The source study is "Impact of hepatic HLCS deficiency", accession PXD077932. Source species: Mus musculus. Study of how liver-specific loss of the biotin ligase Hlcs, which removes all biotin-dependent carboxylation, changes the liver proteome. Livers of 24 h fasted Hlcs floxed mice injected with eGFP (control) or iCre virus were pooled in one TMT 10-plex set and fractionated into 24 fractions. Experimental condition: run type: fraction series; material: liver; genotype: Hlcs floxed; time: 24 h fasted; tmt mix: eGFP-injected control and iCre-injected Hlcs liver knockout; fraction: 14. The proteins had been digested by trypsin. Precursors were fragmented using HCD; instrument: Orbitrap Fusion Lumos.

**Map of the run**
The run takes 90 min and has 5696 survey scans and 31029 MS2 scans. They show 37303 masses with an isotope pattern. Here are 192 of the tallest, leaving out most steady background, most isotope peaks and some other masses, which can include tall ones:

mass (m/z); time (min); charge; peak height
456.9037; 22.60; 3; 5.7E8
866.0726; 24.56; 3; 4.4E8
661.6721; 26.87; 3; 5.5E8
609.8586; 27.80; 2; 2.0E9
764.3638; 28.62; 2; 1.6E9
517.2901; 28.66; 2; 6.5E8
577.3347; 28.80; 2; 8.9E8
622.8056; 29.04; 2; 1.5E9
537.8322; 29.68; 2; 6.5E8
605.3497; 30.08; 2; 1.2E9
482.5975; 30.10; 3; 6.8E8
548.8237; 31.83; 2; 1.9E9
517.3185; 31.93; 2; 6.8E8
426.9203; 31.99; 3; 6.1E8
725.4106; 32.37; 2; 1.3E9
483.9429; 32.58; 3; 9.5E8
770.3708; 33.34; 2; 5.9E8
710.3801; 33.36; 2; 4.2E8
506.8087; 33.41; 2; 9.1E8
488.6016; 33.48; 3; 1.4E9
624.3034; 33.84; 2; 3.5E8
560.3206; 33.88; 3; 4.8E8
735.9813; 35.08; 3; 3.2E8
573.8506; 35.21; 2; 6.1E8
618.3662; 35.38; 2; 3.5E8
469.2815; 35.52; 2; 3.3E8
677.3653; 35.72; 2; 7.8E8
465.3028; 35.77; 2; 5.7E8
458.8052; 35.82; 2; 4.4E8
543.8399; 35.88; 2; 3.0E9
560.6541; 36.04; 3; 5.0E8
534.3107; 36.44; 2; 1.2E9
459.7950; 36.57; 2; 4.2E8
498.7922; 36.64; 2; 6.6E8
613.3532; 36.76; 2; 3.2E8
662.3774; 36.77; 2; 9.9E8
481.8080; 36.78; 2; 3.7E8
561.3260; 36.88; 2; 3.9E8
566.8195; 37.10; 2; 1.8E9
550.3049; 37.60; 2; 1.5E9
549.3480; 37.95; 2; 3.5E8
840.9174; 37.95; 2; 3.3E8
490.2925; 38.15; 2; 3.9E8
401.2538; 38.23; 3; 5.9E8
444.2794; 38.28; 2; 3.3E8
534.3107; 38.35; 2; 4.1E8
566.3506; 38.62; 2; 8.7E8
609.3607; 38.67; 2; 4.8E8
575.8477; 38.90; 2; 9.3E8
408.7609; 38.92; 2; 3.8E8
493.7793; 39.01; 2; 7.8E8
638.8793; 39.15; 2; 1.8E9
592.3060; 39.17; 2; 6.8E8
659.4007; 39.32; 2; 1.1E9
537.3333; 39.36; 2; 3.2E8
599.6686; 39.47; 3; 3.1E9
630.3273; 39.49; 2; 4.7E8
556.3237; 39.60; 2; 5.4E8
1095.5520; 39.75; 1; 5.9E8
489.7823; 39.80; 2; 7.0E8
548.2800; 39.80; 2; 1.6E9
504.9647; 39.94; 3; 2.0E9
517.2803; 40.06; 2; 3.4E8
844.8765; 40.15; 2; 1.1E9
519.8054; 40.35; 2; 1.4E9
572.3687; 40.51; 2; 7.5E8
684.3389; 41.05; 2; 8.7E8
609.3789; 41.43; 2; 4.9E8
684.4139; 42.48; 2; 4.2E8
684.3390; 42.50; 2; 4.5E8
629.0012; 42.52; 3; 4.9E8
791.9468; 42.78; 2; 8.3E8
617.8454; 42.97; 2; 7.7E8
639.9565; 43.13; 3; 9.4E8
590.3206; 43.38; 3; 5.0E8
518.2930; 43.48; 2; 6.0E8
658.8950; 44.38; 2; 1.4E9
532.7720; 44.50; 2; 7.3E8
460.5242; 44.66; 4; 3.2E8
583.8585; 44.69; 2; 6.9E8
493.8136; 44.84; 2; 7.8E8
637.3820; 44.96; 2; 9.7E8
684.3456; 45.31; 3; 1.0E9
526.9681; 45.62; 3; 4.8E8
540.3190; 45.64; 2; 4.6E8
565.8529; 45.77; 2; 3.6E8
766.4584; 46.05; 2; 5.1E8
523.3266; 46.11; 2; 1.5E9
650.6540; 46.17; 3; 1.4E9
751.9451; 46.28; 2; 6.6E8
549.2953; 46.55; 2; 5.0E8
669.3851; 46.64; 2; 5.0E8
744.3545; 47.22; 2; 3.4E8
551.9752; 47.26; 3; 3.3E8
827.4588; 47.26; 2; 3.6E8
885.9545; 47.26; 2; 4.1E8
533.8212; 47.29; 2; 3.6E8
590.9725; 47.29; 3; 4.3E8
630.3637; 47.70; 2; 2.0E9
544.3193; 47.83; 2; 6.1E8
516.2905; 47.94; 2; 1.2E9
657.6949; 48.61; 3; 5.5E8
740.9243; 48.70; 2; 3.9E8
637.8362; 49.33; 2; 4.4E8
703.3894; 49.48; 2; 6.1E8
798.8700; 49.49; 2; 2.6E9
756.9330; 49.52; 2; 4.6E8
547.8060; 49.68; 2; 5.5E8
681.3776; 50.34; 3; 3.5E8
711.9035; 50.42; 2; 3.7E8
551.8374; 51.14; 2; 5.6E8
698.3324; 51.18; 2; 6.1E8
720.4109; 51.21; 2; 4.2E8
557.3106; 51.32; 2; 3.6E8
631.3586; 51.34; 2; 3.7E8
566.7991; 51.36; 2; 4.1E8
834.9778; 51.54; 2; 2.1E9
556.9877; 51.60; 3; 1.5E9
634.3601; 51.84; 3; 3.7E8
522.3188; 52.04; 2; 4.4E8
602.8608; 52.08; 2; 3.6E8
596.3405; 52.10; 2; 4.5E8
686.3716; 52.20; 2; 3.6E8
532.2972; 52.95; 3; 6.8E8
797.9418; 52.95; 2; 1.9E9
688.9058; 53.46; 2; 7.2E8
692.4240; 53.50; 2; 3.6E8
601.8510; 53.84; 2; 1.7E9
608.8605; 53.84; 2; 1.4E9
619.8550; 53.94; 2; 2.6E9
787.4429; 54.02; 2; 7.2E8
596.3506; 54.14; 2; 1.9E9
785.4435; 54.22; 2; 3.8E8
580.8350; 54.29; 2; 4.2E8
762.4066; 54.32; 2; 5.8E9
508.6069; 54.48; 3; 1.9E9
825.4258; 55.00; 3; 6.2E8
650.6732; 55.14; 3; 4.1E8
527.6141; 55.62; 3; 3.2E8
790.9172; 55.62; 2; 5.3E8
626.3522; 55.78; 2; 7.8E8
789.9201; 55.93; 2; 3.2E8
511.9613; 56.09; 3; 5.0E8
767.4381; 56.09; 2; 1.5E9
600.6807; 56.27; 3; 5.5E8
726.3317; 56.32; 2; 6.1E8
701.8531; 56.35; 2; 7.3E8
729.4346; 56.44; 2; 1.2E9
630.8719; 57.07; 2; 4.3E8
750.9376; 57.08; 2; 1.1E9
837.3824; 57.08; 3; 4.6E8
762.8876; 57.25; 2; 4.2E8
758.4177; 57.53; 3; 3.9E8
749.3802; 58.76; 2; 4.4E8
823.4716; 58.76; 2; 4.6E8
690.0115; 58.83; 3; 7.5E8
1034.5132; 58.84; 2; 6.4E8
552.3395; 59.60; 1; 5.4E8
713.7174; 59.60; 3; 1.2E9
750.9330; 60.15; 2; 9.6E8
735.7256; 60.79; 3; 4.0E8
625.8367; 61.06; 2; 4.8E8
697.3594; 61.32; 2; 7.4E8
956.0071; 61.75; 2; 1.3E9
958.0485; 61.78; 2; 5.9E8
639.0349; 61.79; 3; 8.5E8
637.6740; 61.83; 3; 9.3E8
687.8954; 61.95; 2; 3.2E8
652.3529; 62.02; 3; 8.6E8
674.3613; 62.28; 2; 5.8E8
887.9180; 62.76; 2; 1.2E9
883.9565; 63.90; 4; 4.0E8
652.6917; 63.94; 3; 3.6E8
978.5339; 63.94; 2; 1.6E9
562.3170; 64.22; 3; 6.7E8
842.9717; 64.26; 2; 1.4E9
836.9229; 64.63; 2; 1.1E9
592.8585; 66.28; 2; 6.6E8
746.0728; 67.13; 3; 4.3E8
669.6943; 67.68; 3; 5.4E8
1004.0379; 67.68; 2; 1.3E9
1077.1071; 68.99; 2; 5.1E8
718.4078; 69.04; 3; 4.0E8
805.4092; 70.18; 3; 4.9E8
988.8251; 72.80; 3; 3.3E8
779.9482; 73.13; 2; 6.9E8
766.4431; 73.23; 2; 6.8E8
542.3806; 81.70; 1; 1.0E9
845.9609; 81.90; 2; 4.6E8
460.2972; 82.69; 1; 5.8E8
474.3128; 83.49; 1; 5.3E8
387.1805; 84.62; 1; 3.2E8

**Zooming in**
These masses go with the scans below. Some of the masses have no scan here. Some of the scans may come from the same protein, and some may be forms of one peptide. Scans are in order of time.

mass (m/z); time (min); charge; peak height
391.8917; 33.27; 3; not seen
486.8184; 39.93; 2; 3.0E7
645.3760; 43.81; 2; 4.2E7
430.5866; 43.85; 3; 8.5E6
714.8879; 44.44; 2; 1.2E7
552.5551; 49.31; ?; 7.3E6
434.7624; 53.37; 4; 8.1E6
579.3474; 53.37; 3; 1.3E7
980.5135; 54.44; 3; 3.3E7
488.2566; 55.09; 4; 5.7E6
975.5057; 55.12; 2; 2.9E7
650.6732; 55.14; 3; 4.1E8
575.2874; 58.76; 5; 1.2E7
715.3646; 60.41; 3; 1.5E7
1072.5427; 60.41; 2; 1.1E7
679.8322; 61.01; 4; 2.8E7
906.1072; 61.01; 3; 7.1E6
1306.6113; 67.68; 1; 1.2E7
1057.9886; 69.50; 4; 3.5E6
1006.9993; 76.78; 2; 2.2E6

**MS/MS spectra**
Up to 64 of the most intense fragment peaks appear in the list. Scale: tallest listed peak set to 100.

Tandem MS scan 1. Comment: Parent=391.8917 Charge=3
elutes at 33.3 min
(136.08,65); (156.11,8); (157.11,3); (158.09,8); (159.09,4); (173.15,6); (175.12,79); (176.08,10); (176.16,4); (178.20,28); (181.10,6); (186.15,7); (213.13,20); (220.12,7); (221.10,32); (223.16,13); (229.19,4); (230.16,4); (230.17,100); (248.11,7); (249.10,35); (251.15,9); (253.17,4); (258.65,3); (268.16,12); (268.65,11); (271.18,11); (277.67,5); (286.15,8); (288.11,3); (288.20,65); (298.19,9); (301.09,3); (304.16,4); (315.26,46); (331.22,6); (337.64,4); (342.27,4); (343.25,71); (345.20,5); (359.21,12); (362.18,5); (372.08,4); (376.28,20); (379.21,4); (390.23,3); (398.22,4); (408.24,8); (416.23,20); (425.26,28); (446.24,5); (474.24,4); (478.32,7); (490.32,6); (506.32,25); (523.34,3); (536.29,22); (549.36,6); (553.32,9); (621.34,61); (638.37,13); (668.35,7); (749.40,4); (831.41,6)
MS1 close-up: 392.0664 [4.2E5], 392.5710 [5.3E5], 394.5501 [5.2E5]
Fragment annotation:
175.12,y1 +R
288.20,y2 +I
425.26,y3 +H
213.13,y3++
553.32,y4 +Q
668.35,y5 +D
831.41,y6 +Y
343.25,b1 +(+229.16)-L
506.32,b2 +Y
621.34,b3 +D
749.40,b4 +Q
157.11,y1-H2O
158.09,y1-NH3
271.18,y2-NH3
408.24,y3-NH3
536.29,y4-NH3
268.65,y4-NH3++
315.26,a1
478.32,a2
223.16,internal HI-CO
251.15,internal HI
379.21,internal QHI
136.08,immonium Y
230.17,tag ion
Call: (+229.16)-LYDQHIR
Confidence: very high
Alternative assignments: none close
Protein: Tripartite motif-containing protein 2 (Trim2, Q9ESN6)

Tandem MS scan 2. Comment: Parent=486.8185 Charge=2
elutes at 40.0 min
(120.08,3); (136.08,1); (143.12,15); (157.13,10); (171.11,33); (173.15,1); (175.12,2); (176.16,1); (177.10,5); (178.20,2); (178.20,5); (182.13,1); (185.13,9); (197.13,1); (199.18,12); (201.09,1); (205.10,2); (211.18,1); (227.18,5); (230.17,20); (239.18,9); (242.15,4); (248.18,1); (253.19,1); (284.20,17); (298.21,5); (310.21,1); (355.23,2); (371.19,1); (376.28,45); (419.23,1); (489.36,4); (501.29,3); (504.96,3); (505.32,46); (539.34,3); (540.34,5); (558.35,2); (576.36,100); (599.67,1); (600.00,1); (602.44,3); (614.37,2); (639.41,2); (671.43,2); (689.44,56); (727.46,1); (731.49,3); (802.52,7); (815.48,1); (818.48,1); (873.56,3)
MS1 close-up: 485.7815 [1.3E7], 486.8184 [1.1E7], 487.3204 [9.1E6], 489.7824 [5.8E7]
Fragment annotation:
376.28,y1 +K(+229.16)
505.32,y2 +E
576.36,y3 +A
689.44,y4 +L
802.52,y5 +I
873.56,y6 +A
171.11,b2 +VA
284.20,b3 +I
558.35,y3-H2O
671.43,y4-H2O
143.12,a2
157.13,internal AI-CO
185.13,internal AI
199.18,internal IL-CO
201.09,internal AE
227.18,internal IL
298.21,internal AIL
230.17,tag ion
Call: VAILAEK(+229.16)
Confidence: very high
Alternative assignments: none close
Protein: AP-2 complex subunit alpha-2 (Ap2a2, P17427) (or a close relative)

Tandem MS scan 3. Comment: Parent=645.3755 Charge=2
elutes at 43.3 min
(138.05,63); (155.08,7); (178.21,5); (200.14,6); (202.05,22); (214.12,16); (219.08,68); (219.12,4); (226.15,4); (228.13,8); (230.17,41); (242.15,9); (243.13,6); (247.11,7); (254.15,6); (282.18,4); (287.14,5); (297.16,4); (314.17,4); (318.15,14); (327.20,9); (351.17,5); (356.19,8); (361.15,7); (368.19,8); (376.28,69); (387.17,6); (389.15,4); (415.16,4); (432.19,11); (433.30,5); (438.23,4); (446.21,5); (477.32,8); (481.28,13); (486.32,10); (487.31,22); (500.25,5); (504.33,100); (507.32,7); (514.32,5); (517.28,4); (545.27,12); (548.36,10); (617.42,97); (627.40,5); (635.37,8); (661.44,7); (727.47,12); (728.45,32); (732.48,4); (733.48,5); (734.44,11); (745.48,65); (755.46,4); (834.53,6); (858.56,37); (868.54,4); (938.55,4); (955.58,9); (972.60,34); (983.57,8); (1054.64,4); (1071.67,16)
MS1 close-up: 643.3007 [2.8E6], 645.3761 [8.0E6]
Fragment annotation:
376.28,y1 +K(+229.16)
504.33,y2 +Q
617.42,y3 +I
745.48,y4 +Q
858.56,y5 +L
972.60,y6 +N
1071.67,y7 +V
219.08,b2 +AM(+15.99)
318.15,b3 +V
432.19,b4 +N
545.27,b5 +L
486.32,y2-H2O
487.31,y2-NH3
727.47,y4-H2O
728.45,y4-NH3
955.58,y6-NH3
1054.64,y7-NH3
155.08,b2-CH4SO
254.15,b3-CH4SO
368.19,b4-CH4SO
415.16,b4-NH3
481.28,b5-CH4SO
517.28,a5
200.14,internal NL-CO
214.12,internal VN
219.12,internal M(+15.99)V-CO
228.13,internal NL
242.15,internal LQ
247.11,internal M(+15.99)V
327.20,internal VNL
356.19,internal NLQ
361.15,internal M(+15.99)VN
230.17,tag ion
Call: AM(+15.99)VNLQIQK(+229.16)
Confidence: very high
Alternative assignments: none close
Protein: CDGSH iron-sulfur domain-containing protein 1 (Cisd1, Q91WS0)

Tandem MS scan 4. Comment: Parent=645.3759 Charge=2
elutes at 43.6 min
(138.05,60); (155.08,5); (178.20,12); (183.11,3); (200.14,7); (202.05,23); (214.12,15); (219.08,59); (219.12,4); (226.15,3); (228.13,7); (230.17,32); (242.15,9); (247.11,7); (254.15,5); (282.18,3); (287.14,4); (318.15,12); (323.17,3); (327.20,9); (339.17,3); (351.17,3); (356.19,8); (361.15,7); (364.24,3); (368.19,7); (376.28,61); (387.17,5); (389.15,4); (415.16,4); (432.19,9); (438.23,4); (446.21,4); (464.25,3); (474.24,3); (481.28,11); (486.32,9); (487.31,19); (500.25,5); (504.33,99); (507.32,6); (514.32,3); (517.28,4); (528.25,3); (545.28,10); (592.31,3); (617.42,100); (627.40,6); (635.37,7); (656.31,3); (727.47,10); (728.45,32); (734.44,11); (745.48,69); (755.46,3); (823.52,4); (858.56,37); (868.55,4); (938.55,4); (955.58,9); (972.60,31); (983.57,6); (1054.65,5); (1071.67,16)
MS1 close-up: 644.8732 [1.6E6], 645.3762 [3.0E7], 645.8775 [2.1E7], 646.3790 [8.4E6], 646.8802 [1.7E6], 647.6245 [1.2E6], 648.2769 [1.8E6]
The same precursor as scan 3 and at about the same time. Recurring here: that scan's b5, y1, y2, y3, y4, y5, y6 and y7.
Fragment annotation:
376.28,y1 +K(+229.16)
504.33,y2 +Q
617.42,y3 +I
745.48,y4 +Q
858.56,y5 +L
972.60,y6 +N
1071.67,y7 +V
219.08,b2 +AM(+15.99)
318.15,b3 +V
432.19,b4 +N
545.28,b5 +L
486.32,y2-H2O
487.31,y2-NH3
727.47,y4-H2O
728.45,y4-NH3
955.58,y6-NH3
1054.65,y7-NH3
155.08,b2-CH4SO
254.15,b3-CH4SO
368.19,b4-CH4SO
415.16,b4-NH3
481.28,b5-CH4SO
528.25,b5-NH3
656.31,b6-NH3
517.28,a5
200.14,internal NL-CO
214.12,internal VN
219.12,internal M(+15.99)V-CO
228.13,internal NL
242.15,internal LQ
247.11,internal M(+15.99)V
327.20,internal VNL
356.19,internal NLQ
361.15,internal M(+15.99)VN
474.24,internal M(+15.99)VNL
230.17,tag ion
Call: AM(+15.99)VNLQIQK(+229.16)
Confidence: very high
Alternative assignments: none close
Protein: CDGSH iron-sulfur domain-containing protein 1 (Cisd1, Q91WS0)

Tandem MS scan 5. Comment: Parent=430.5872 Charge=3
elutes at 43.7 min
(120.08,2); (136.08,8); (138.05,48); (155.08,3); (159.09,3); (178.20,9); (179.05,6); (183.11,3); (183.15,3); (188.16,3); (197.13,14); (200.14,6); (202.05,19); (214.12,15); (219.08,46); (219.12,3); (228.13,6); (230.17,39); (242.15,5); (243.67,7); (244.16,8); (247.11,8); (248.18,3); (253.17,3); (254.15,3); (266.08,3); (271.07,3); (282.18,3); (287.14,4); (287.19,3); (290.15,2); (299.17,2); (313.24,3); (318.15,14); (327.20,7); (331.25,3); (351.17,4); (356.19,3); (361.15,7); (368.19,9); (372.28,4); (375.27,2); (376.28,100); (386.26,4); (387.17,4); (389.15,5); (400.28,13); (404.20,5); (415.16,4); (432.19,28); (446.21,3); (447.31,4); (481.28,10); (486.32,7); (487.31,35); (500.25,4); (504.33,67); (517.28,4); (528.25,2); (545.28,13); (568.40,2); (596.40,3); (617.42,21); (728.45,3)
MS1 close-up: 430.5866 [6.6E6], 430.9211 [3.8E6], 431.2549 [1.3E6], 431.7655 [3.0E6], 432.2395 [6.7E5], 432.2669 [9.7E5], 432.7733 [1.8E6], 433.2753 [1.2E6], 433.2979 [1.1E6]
The same neutral mass as scan 4, at another charge and at about the same time. The peaks in common include scan 4's b2, b3, b4, b5, y1, y2 and y3.
Fragment annotation:
376.28,y1 +K(+229.16)
504.33,y2 +Q
617.42,y3 +I
219.08,b2 +AM(+15.99)
318.15,b3 +V
432.19,b4 +N
545.28,b5 +L
486.32,y2-H2O
487.31,y2-NH3
244.16,y2-NH3++
728.45,y4-NH3
155.08,b2-CH4SO
254.15,b3-CH4SO
368.19,b4-CH4SO
415.16,b4-NH3
481.28,b5-CH4SO
528.25,b5-NH3
290.15,a3
404.20,a4
517.28,a5
200.14,internal NL-CO
214.12,internal VN
219.12,internal M(+15.99)V-CO
228.13,internal NL
242.15,internal LQ
247.11,internal M(+15.99)V
327.20,internal VNL
356.19,internal NLQ
361.15,internal M(+15.99)VN
230.17,tag ion
Call: AM(+15.99)VNLQIQK(+229.16)
Confidence: very high
Alternative assignments: none close
Protein: CDGSH iron-sulfur domain-containing protein 1 (Cisd1, Q91WS0)

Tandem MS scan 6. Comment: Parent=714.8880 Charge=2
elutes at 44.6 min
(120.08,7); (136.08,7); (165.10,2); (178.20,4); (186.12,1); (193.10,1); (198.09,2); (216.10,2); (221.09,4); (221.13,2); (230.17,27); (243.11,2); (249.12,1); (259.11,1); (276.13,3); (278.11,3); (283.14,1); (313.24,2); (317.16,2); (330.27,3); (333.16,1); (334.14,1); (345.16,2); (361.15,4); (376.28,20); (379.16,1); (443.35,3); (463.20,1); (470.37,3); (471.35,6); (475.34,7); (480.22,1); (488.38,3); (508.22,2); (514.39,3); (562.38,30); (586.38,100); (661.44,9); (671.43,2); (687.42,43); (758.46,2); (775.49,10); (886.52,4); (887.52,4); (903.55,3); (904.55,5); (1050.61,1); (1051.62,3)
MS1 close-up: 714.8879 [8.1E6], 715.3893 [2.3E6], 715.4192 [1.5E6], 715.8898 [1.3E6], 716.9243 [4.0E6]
Fragment annotation:
376.28,y1 +K(+229.16)
475.34,y2 +V
562.38,y3 +S
661.44,y4 +V
775.49,y5 +N
903.55,y6 +Q
1050.61,y7 +F
221.09,b2 +YG
278.11,b3 +G
379.16,b4 +T
758.46,y5-NH3
886.52,y6-NH3
361.15,b4-H2O
508.22,b5-H2O
193.10,a2
198.09,internal GGT-H2O
216.10,internal GGT
120.08,immonium F
136.08,immonium Y
230.17,tag ion
Call: YGGTFQNVSVK(+229.16)
Confidence: very high
Alternative assignments: none close
Protein: AP-2 complex subunit alpha-2 (Ap2a2, P17427)

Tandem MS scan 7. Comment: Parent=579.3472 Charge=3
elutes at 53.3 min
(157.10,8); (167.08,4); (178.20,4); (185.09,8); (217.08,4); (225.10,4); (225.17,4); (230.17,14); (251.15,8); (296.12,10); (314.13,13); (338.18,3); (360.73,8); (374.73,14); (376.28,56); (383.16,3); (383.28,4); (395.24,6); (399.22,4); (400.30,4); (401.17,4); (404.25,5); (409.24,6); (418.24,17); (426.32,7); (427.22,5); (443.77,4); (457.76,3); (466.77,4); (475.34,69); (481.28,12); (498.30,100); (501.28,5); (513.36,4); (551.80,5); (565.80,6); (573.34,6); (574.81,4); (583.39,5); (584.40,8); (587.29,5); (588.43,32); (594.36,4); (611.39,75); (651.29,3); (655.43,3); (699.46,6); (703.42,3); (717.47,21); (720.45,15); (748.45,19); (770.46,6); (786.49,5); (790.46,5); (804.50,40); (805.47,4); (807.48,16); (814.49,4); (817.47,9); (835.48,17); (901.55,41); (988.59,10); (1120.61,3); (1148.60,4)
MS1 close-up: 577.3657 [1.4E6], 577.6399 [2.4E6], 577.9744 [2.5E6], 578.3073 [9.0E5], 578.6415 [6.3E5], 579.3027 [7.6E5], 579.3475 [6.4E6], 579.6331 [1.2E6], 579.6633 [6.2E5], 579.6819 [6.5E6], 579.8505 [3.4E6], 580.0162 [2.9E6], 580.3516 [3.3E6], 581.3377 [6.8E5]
Fragment annotation:
376.28,y1 +K(+229.16)
475.34,y2 +V
588.43,y3 +I
717.47,y4 +E
804.50,y5 +S
901.55,y6 +P
988.59,y7 +S
383.28,b3 +RLI
498.30,b4 +D
611.39,b5 +L
748.45,b6 +H
374.73,b6++
835.48,b7 +S
418.24,b7++
466.77,b8++ +P
1148.60,b10 +SE
574.81,b10++
699.46,y4-H2O
786.49,y5-H2O
481.28,b4-NH3
594.36,b5-NH3
817.47,b7-H2O
409.24,b7-H2O++
457.76,b8-H2O++
501.28,b9-H2O++
565.80,b10-H2O++
583.39,a5
720.45,a6
807.48,a7
1120.61,a10
573.34,precursor-H2O+++
157.10,internal SP-CO
167.08,internal SP-H2O
185.09,internal SP
217.08,internal SE
225.10,internal HS
251.15,internal LH
296.12,internal PSE-H2O
314.13,internal PSE
338.18,internal LHS
401.17,internal SPSE
427.22,internal PSEI
230.17,tag ion
Call: RLIDLHSPSEIVK(+229.16)
Confidence: very high
Alternative assignments: none close
Protein: Small ribosomal subunit protein uS10 (Rps20, P60867)

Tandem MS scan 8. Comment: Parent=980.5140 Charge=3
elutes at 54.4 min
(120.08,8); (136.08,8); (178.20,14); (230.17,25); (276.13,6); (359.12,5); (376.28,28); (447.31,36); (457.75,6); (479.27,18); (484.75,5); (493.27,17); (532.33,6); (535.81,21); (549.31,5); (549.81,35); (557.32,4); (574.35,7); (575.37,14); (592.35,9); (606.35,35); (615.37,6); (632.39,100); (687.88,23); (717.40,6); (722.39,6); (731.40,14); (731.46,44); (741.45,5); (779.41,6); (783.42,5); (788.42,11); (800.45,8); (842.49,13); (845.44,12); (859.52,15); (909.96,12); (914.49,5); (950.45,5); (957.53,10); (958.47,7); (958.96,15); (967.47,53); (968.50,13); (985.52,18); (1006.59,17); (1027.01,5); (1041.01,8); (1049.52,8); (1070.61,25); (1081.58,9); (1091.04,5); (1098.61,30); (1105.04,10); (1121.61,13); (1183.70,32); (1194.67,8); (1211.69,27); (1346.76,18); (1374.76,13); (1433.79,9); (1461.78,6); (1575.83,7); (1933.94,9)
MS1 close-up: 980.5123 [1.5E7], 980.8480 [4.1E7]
Fragment annotation:
376.28,y1 +K(+229.16)
447.31,y2 +A
575.37,y3 +Q
632.39,y4 +G
731.46,y5 +V
859.52,y6 +Q
1006.59,y7 +F
1121.61,y8 +D
574.35,b3 +(+229.16)-TSR
800.45,b5 +PE
914.49,b6 +N
457.75,b6++
985.52,b7 +A
493.27,b7++
1098.61,b8 +I
549.81,b8++
1211.69,b9 +I
606.35,b9++
1374.76,b10 +Y
687.88,b10++
1461.78,b11 +S
731.40,b11++
1575.83,b12 +N
788.42,b12++
845.44,b13++ +N
909.96,b14++ +E
1933.94,b15 +D
967.47,b15++
1041.01,b16++ +F
1105.04,b17++ +Q
615.37,y4-NH3
842.49,y6-NH3
557.32,b3-NH3
783.42,b5-NH3
968.50,b7-NH3
484.75,b7-NH3++
1081.58,b8-NH3
1194.67,b9-NH3
722.39,b11-H2O++
779.41,b12-H2O++
958.47,b15-H2O++
958.96,b15-NH3++
957.53,a7
1070.61,a8
1183.70,a9
1346.76,a10
1433.79,a11
276.13,internal FQ
359.12,internal NED
120.08,immonium F
136.08,immonium Y
230.17,tag ion
Call: (+229.16)-TSRPENAIIYSNNEDFQVGQAK(+229.16)
Confidence: very high
Alternative assignments: none close
Protein: Transketolase (Tkt, P40142)

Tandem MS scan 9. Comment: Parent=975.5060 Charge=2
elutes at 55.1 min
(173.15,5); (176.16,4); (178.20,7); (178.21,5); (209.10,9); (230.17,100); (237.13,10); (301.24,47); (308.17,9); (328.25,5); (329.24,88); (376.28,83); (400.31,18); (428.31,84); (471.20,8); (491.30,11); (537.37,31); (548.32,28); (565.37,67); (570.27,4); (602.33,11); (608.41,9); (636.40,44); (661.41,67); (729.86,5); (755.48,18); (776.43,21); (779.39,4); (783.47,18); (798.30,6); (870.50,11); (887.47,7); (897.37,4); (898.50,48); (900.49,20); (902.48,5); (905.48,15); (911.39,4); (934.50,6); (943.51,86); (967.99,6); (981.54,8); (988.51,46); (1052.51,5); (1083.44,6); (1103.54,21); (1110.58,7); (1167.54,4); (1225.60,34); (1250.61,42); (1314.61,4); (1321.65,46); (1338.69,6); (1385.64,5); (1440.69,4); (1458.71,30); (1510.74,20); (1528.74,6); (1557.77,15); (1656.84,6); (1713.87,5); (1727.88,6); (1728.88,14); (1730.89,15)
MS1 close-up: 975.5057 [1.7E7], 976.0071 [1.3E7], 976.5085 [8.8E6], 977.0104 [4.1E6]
Fragment annotation:
376.28,y1 +K(+229.16)
491.30,y2 +D
548.32,y3 +G
661.41,y4 +L
776.43,y5 +D
905.48,y6 +E
1052.51,y7 +M(+15.99)
1167.54,y8 +D
1314.61,y9 +F
1385.64,y10 +A
329.24,b1 +(+229.16)-V
428.31,b2 +V
565.37,b3 +H
636.40,b4 +A
783.47,b5 +F
898.50,b6 +D
887.47,y6-H2O
988.51,y7-CH4SO
1103.54,y8-CH4SO
1250.61,y9-CH4SO
1321.65,y10-CH4SO
1458.71,y11-CH4SO
1557.77,y12-CH4SO
981.54,b7-CH4SO
1110.58,b8-CH4SO
1225.60,b9-CH4SO
1338.69,b10-CH4SO
1510.74,b12-CH4SO
301.24,a1
400.31,a2
537.37,a3
608.41,a4
755.48,a5
870.50,a6
943.51,precursor-CH4SO++
209.10,internal HA
237.13,internal VH
308.17,internal VHA
471.20,internal HAFD
230.17,tag ion
Call: (+229.16)-VVHAFDM(+15.99)EDLGDK(+229.16)
Confidence: very high
Alternative assignments: none close
Protein: CDGSH iron-sulfur domain-containing protein 1 (Cisd1, Q91WS0)

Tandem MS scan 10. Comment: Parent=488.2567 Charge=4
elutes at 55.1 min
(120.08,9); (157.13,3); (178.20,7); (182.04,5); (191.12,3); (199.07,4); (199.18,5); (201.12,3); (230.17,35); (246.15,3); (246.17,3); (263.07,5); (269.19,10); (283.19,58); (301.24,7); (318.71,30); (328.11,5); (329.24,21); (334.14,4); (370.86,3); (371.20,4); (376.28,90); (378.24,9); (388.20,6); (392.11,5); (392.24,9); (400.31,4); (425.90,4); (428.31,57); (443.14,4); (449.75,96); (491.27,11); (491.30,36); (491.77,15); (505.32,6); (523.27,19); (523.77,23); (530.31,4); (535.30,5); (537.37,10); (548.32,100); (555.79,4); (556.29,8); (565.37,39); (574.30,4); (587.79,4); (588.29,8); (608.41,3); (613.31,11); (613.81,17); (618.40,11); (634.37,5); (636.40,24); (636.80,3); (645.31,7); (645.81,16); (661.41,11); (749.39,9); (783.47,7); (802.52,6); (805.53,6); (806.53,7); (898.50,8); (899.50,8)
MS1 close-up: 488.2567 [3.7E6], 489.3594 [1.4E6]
The same neutral mass as scan 9, at another charge and at about the same time. The peaks in common include scan 9's b3, b4, b5, b6, y1, y2, y3 and y4.
Fragment annotation:
376.28,y1 +K(+229.16)
491.30,y2 +D
246.15,y2++
548.32,y3 +G
661.41,y4 +L
329.24,b1 +(+229.16)-V
428.31,b2 +V
565.37,b3 +H
283.19,b3++
636.40,b4 +A
318.71,b4++
783.47,b5 +F
392.24,b5++
898.50,b6 +D
449.75,b6++
523.27,b7++ +M(+15.99)
587.79,b8++ +E
645.31,b9++ +D
530.31,y3-H2O
301.24,a1
400.31,a2
537.37,a3
608.41,a4
263.07,internal DM(+15.99)
334.14,internal AFD
392.11,internal DM(+15.99)E
120.08,immonium F
230.17,tag ion
523.77,b7++ 13C
899.50,b6 13C
Call: (+229.16)-VVHAFDM(+15.99)EDLGDK(+229.16)
Confidence: very high
Alternative assignments: none close
Protein: CDGSH iron-sulfur domain-containing protein 1 (Cisd1, Q91WS0)

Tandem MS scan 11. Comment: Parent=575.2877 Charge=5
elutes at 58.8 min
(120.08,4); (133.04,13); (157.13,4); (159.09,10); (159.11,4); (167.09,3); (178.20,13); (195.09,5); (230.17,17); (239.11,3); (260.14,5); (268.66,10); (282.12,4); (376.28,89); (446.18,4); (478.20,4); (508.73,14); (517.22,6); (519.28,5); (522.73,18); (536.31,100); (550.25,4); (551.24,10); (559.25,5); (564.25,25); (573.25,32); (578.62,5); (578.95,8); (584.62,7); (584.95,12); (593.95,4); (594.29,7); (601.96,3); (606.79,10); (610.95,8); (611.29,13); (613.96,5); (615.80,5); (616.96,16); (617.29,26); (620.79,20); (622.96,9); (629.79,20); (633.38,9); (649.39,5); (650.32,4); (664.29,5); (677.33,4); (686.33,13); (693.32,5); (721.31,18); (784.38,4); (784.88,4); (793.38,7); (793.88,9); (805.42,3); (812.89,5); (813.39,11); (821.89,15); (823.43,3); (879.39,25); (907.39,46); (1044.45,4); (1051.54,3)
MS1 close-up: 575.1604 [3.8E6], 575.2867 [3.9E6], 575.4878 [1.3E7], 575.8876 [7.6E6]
Fragment annotation:
376.28,y1 +K(+229.16)
536.31,y2 +C(+57.02)
268.66,y2++
649.39,y3 +L
446.18,b3 +RC(+57.02)E
517.22,b4 +A
664.29,b5 +F
721.31,b6 +G
907.39,b7 +W
1044.45,b8 +H
522.73,b8++
573.25,b9++ +T
629.79,b10++ +I
686.33,b11++ +I
793.38,b13++ +VD
821.89,b14++ +G
593.95,b15+++ +H
622.96,b16+++ +S
519.28,y2-NH3
260.14,y2-NH3++
564.25,b9-H2O++
620.79,b10-H2O++
677.33,b11-H2O++
784.38,b13-H2O++
812.89,b14-H2O++
879.39,a7
167.09,internal GH-CO
195.09,internal GH
239.11,internal HT
282.12,internal GHS
120.08,immonium F
133.04,immonium C(cam)
159.09,immonium W
230.17,tag ion
594.29,b15+++ 13C
784.88,b13-H2O++ 13C
793.88,b13++ 13C
Call: RC(+57.02)EAFGWHTIIVDGHSVEELC(+57.02)K(+229.16)
Confidence: very high
Alternative assignments: none close
Protein: Transketolase (Tkt, P40142)

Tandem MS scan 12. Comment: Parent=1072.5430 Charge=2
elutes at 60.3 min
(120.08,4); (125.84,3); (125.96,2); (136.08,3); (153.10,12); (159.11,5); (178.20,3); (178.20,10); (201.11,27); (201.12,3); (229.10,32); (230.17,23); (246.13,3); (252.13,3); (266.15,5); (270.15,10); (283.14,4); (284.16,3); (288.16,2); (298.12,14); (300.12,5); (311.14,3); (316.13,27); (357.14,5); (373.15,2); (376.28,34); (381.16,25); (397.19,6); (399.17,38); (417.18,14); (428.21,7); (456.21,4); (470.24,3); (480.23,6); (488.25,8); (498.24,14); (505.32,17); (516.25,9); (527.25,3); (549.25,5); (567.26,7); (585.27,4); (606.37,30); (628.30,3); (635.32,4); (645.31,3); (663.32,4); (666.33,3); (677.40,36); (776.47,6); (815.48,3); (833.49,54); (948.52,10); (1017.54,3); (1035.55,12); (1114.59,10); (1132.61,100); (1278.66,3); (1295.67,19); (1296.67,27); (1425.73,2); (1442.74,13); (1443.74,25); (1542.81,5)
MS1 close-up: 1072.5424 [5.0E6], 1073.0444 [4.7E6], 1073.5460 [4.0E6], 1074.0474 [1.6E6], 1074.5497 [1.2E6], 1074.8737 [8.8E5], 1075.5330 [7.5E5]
Fragment annotation:
376.28,y1 +K(+229.16)
505.32,y2 +E
606.37,y3 +T
677.40,y4 +A
776.47,y5 +V
833.49,y6 +G
948.52,y7 +D
1035.55,y8 +S
1132.61,y9 +P
1295.67,y10 +Y
1442.74,y11 +F
284.16,b3 +SVP
815.48,y6-H2O
1017.54,y8-H2O
1114.59,y9-H2O
266.15,b3-H2O
397.19,b4-H2O
585.27,b6-H2O
159.11,a2
201.11,internal PM-CO
201.12,internal TV
229.10,internal PM
270.15,internal STV-H2O
283.14,internal FY-CO
288.16,internal STV
298.12,internal PMS-H2O
300.12,internal PSD
311.14,internal FY
316.13,internal PMS
357.14,internal PSDG
417.18,internal PMST
456.21,internal PSDGV
516.25,internal PMSTV
527.25,internal PSDGVA
663.32,internal PMSTVF
120.08,immonium F
136.08,immonium Y
230.17,tag ion
1296.67,y10 13C
Call: SVPMSTVFYPSDGVATEK(+229.16)
Confidence: high
Alternative assignments: SVPMTSVFYPSDGVATEK(+229.16) (very low)
Two adjacent residues could be the other way round.
Protein: Transketolase (Tkt, P40142)

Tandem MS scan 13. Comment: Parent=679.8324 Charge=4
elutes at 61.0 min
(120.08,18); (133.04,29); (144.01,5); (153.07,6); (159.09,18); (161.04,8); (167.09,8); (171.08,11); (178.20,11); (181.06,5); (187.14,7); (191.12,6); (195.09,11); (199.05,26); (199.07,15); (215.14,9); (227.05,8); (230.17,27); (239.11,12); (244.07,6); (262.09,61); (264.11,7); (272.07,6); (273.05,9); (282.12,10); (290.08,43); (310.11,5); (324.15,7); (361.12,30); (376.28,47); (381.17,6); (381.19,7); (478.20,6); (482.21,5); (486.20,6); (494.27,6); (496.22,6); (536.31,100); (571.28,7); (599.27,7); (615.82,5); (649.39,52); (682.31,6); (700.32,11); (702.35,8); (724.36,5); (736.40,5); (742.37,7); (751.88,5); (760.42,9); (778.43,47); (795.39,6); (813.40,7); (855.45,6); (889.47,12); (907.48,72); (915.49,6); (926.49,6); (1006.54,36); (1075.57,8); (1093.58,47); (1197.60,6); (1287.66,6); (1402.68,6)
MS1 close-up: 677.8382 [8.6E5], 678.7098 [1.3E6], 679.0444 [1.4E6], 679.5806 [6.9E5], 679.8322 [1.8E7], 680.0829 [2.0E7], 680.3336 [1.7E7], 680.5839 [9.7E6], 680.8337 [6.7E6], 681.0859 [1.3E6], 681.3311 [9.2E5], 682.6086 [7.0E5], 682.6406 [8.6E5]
Relative to scan 11, the neutral mass is about 156.10 Da lighter. Recurring here: that scan's y1, y2 and y3. Shifted by that mass: scan 11's b3 to 290.08 (b2 here), b4 to 361.12 (b3 here).
Fragment annotation:
376.28,y1 +K(+229.16)
536.31,y2 +C(+57.02)
649.39,y3 +L
778.43,y4 +E
907.48,y5 +E
1006.54,y6 +V
1093.58,y7 +S
615.82,y8++ +H
1287.66,y9 +G
1402.68,y10 +D
290.08,b2 +C(+57.02)E
361.12,b3 +A
760.42,y4-H2O
889.47,y5-H2O
1075.57,y7-H2O
742.37,y11-H2O++
855.45,y13-H2O++
272.07,b2-H2O
486.20,b8-H2O++
599.27,b10-H2O++
133.04,a1
262.09,a2
167.09,internal GH-CO
187.14,internal TI-CO
195.09,internal GH
215.14,internal TI
239.11,internal HT
264.11,internal GHS-H2O
282.12,internal GHS
310.11,internal DGH
324.15,internal WH
381.17,internal GWH
381.19,internal GHSV
482.21,internal GWHT
120.08,immonium F
159.09,immonium W
230.17,tag ion
Call: C(+57.02)EAFGWHTIIVDGHSVEELC(+57.02)K(+229.16)
Confidence: very high
Alternative assignments: none close
Protein: Transketolase (Tkt, P40142)

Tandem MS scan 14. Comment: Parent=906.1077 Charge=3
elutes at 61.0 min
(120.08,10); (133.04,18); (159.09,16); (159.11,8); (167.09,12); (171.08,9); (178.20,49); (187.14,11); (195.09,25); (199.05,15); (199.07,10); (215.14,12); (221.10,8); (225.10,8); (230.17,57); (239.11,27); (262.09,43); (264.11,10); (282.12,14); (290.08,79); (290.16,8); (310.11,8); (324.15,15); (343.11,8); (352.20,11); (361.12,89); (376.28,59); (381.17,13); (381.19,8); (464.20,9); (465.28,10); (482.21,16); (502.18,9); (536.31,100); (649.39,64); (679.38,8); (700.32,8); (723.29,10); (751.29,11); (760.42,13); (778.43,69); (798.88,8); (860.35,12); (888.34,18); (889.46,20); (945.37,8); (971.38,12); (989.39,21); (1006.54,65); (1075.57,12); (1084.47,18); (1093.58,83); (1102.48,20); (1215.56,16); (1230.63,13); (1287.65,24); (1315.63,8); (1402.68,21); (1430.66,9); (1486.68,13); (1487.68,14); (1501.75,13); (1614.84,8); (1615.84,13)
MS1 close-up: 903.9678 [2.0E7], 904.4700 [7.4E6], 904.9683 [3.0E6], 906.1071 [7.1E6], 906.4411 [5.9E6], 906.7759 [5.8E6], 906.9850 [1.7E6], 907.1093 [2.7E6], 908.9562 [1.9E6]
Same neutral mass as scan 13, at another charge and at about the same time. The peaks in common include scan 13's y1, y2, y3, y4, y6, y7, y9 and y10.
Fragment annotation:
376.28,y1 +K(+229.16)
536.31,y2 +C(+57.02)
649.39,y3 +L
778.43,y4 +E
1006.54,y6 +VE
1093.58,y7 +S
1230.63,y8 +H
1287.65,y9 +G
1402.68,y10 +D
1501.75,y11 +V
1614.84,y12 +I
290.08,b2 +C(+57.02)E
361.12,b3 +A
751.29,b6 +FGW
888.34,b7 +H
989.39,b8 +T
1102.48,b9 +I
1215.56,b10 +I
1486.68,b13 +VDG
760.42,y4-H2O
889.46,y5-H2O
1075.57,y7-H2O
343.11,b3-H2O
971.38,b8-H2O
1084.47,b9-H2O
133.04,a1
262.09,a2
723.29,a6
860.35,a7
167.09,internal GH-CO
187.14,internal TI-CO
195.09,internal GH
215.14,internal TI
221.10,internal HT-H2O
225.10,internal HS
239.11,internal HT
264.11,internal GHS-H2O
282.12,internal GHS
310.11,internal DGH
324.15,internal WH
352.20,internal HTI
381.17,internal GWH
381.19,internal GHSV
465.28,internal HTII
482.21,internal GWHT
120.08,immonium F
159.09,immonium W
230.17,tag ion
1487.68,b13 13C
1615.84,y12 13C
Call: C(+57.02)EAFGWHTIIVDGHSVEELC(+57.02)K(+229.16)
Confidence: very high
Alternative assignments: none close
Protein: Transketolase (Tkt, P40142)

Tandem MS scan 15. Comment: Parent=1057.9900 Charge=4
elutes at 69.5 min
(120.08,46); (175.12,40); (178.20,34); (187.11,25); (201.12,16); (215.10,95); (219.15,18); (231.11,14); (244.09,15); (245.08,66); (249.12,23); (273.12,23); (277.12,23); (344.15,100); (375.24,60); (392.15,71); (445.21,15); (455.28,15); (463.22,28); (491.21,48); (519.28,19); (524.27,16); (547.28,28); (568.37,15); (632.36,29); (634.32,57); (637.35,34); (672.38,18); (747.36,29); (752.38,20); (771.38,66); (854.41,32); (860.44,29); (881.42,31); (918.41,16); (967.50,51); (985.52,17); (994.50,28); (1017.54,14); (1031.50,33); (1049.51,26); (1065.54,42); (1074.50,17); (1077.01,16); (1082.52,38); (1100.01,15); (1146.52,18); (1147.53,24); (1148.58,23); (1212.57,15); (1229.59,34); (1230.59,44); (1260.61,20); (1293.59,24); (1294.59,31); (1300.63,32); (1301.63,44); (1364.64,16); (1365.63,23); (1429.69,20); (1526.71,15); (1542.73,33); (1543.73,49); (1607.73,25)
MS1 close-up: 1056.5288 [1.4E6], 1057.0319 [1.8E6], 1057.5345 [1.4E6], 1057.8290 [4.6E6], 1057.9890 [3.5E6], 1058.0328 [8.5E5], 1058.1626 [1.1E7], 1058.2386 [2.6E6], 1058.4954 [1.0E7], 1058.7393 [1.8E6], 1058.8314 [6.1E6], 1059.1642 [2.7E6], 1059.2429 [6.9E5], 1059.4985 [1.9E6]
Fragment annotation:
175.12,y1 +R
524.27,y4 +AMF
637.35,y5 +L
752.38,y6 +D
881.42,y7 +E
994.50,y8 +L
1065.54,y9 +A
1212.57,y10 +M(+15.99)
519.28,b3 +(+229.16)-M(+15.99)AA
632.36,b4 +I
1049.51,b8
1148.58,y10-CH4SO
455.28,b3-CH4SO
568.37,b4-CH4SO
985.52,b8-CH4SO
1031.50,b8-H2O
120.08,immonium F
Call: (+229.16)-M(+15.99)AAISESNINLC(+57.02)GSHC(+57.02)GVSIGEDGPSQM(+15.99)ALEDLAMFR
Confidence: high
Alternative assignments: none close
Protein: Transketolase (Tkt, P40142)

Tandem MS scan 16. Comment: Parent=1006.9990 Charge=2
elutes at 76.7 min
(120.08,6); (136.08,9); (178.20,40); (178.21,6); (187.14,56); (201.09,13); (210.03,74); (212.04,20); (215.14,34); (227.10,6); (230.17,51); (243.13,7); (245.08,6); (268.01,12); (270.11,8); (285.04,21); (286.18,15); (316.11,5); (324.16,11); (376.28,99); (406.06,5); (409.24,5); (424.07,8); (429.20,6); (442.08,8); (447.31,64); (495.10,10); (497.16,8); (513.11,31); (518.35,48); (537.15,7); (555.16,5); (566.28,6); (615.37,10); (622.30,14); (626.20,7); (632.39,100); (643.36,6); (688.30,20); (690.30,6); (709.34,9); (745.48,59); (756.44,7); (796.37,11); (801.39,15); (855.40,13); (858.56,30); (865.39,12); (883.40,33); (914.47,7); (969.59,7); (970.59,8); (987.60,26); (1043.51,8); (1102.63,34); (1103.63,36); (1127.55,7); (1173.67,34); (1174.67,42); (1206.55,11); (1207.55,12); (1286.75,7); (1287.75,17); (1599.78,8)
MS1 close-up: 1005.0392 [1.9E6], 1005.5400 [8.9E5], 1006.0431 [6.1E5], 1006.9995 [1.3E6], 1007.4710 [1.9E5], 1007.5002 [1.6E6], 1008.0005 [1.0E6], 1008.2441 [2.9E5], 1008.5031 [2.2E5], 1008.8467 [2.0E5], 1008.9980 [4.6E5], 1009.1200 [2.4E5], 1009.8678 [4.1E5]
Fragment annotation: no assignments
Call: unknown

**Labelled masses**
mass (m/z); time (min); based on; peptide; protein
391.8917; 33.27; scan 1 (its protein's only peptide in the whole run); (+229.16)-LYDQHIR; Trim2 (rests on one peptide)
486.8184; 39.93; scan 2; VAILAEK(+229.16); Ap2a2 (or a close relative)
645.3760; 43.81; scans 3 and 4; AM(+15.99)VNLQIQK(+229.16); Cisd1
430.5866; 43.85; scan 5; AM(+15.99)VNLQIQK(+229.16); Cisd1
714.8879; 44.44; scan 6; YGGTFQNVSVK(+229.16); Ap2a2
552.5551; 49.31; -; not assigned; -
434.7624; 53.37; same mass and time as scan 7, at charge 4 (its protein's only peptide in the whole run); RLIDLHSPSEIVK(+229.16); Rps20 (rests on one peptide)
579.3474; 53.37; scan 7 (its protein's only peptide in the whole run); RLIDLHSPSEIVK(+229.16); Rps20 (rests on one peptide)
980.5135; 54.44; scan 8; (+229.16)-TSRPENAIIYSNNEDFQVGQAK(+229.16); Tkt
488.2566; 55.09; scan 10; (+229.16)-VVHAFDM(+15.99)EDLGDK(+229.16); Cisd1
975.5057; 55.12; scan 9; (+229.16)-VVHAFDM(+15.99)EDLGDK(+229.16); Cisd1
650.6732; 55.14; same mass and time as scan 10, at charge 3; (+229.16)-VVHAFDM(+15.99)EDLGDK(+229.16); Cisd1
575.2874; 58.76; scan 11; RC(+57.02)EAFGWHTIIVDGHSVEELC(+57.02)K(+229.16); Tkt
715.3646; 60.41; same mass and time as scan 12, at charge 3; SVPMSTVFYPSDGVATEK(+229.16); Tkt
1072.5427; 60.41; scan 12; SVPMSTVFYPSDGVATEK(+229.16); Tkt
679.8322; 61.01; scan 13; C(+57.02)EAFGWHTIIVDGHSVEELC(+57.02)K(+229.16); Tkt
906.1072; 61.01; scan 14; C(+57.02)EAFGWHTIIVDGHSVEELC(+57.02)K(+229.16); Tkt
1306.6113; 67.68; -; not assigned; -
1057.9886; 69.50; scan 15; (+229.16)-M(+15.99)AAISESNINLC(+57.02)GSHC(+57.02)GVSIGEDGPSQM(+15.99)ALEDLAMFR; Tkt
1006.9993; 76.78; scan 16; not assigned; -

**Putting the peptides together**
- Scans 2 and 6: 2 peptides of AP-2 complex subunit alpha-2 (Ap2a2, P17427). These scans cover residues 427-433 and 807-817 of its 938 residues. 1 of the peptides could also come from a close relative.
- Scans 3, 4, 5, 9 and 10: 2 peptides of CDGSH iron-sulfur domain-containing protein 1 (Cisd1, Q91WS0). These scans cover residues 43-51 and 56-68 of its 108 residues.
- Scans 8, 11, 12, 13, 14 and 15: 5 peptides of Transketolase (Tkt, P40142). These scans cover residues 205-226, 402-456 and 472-493 of its 623 residues.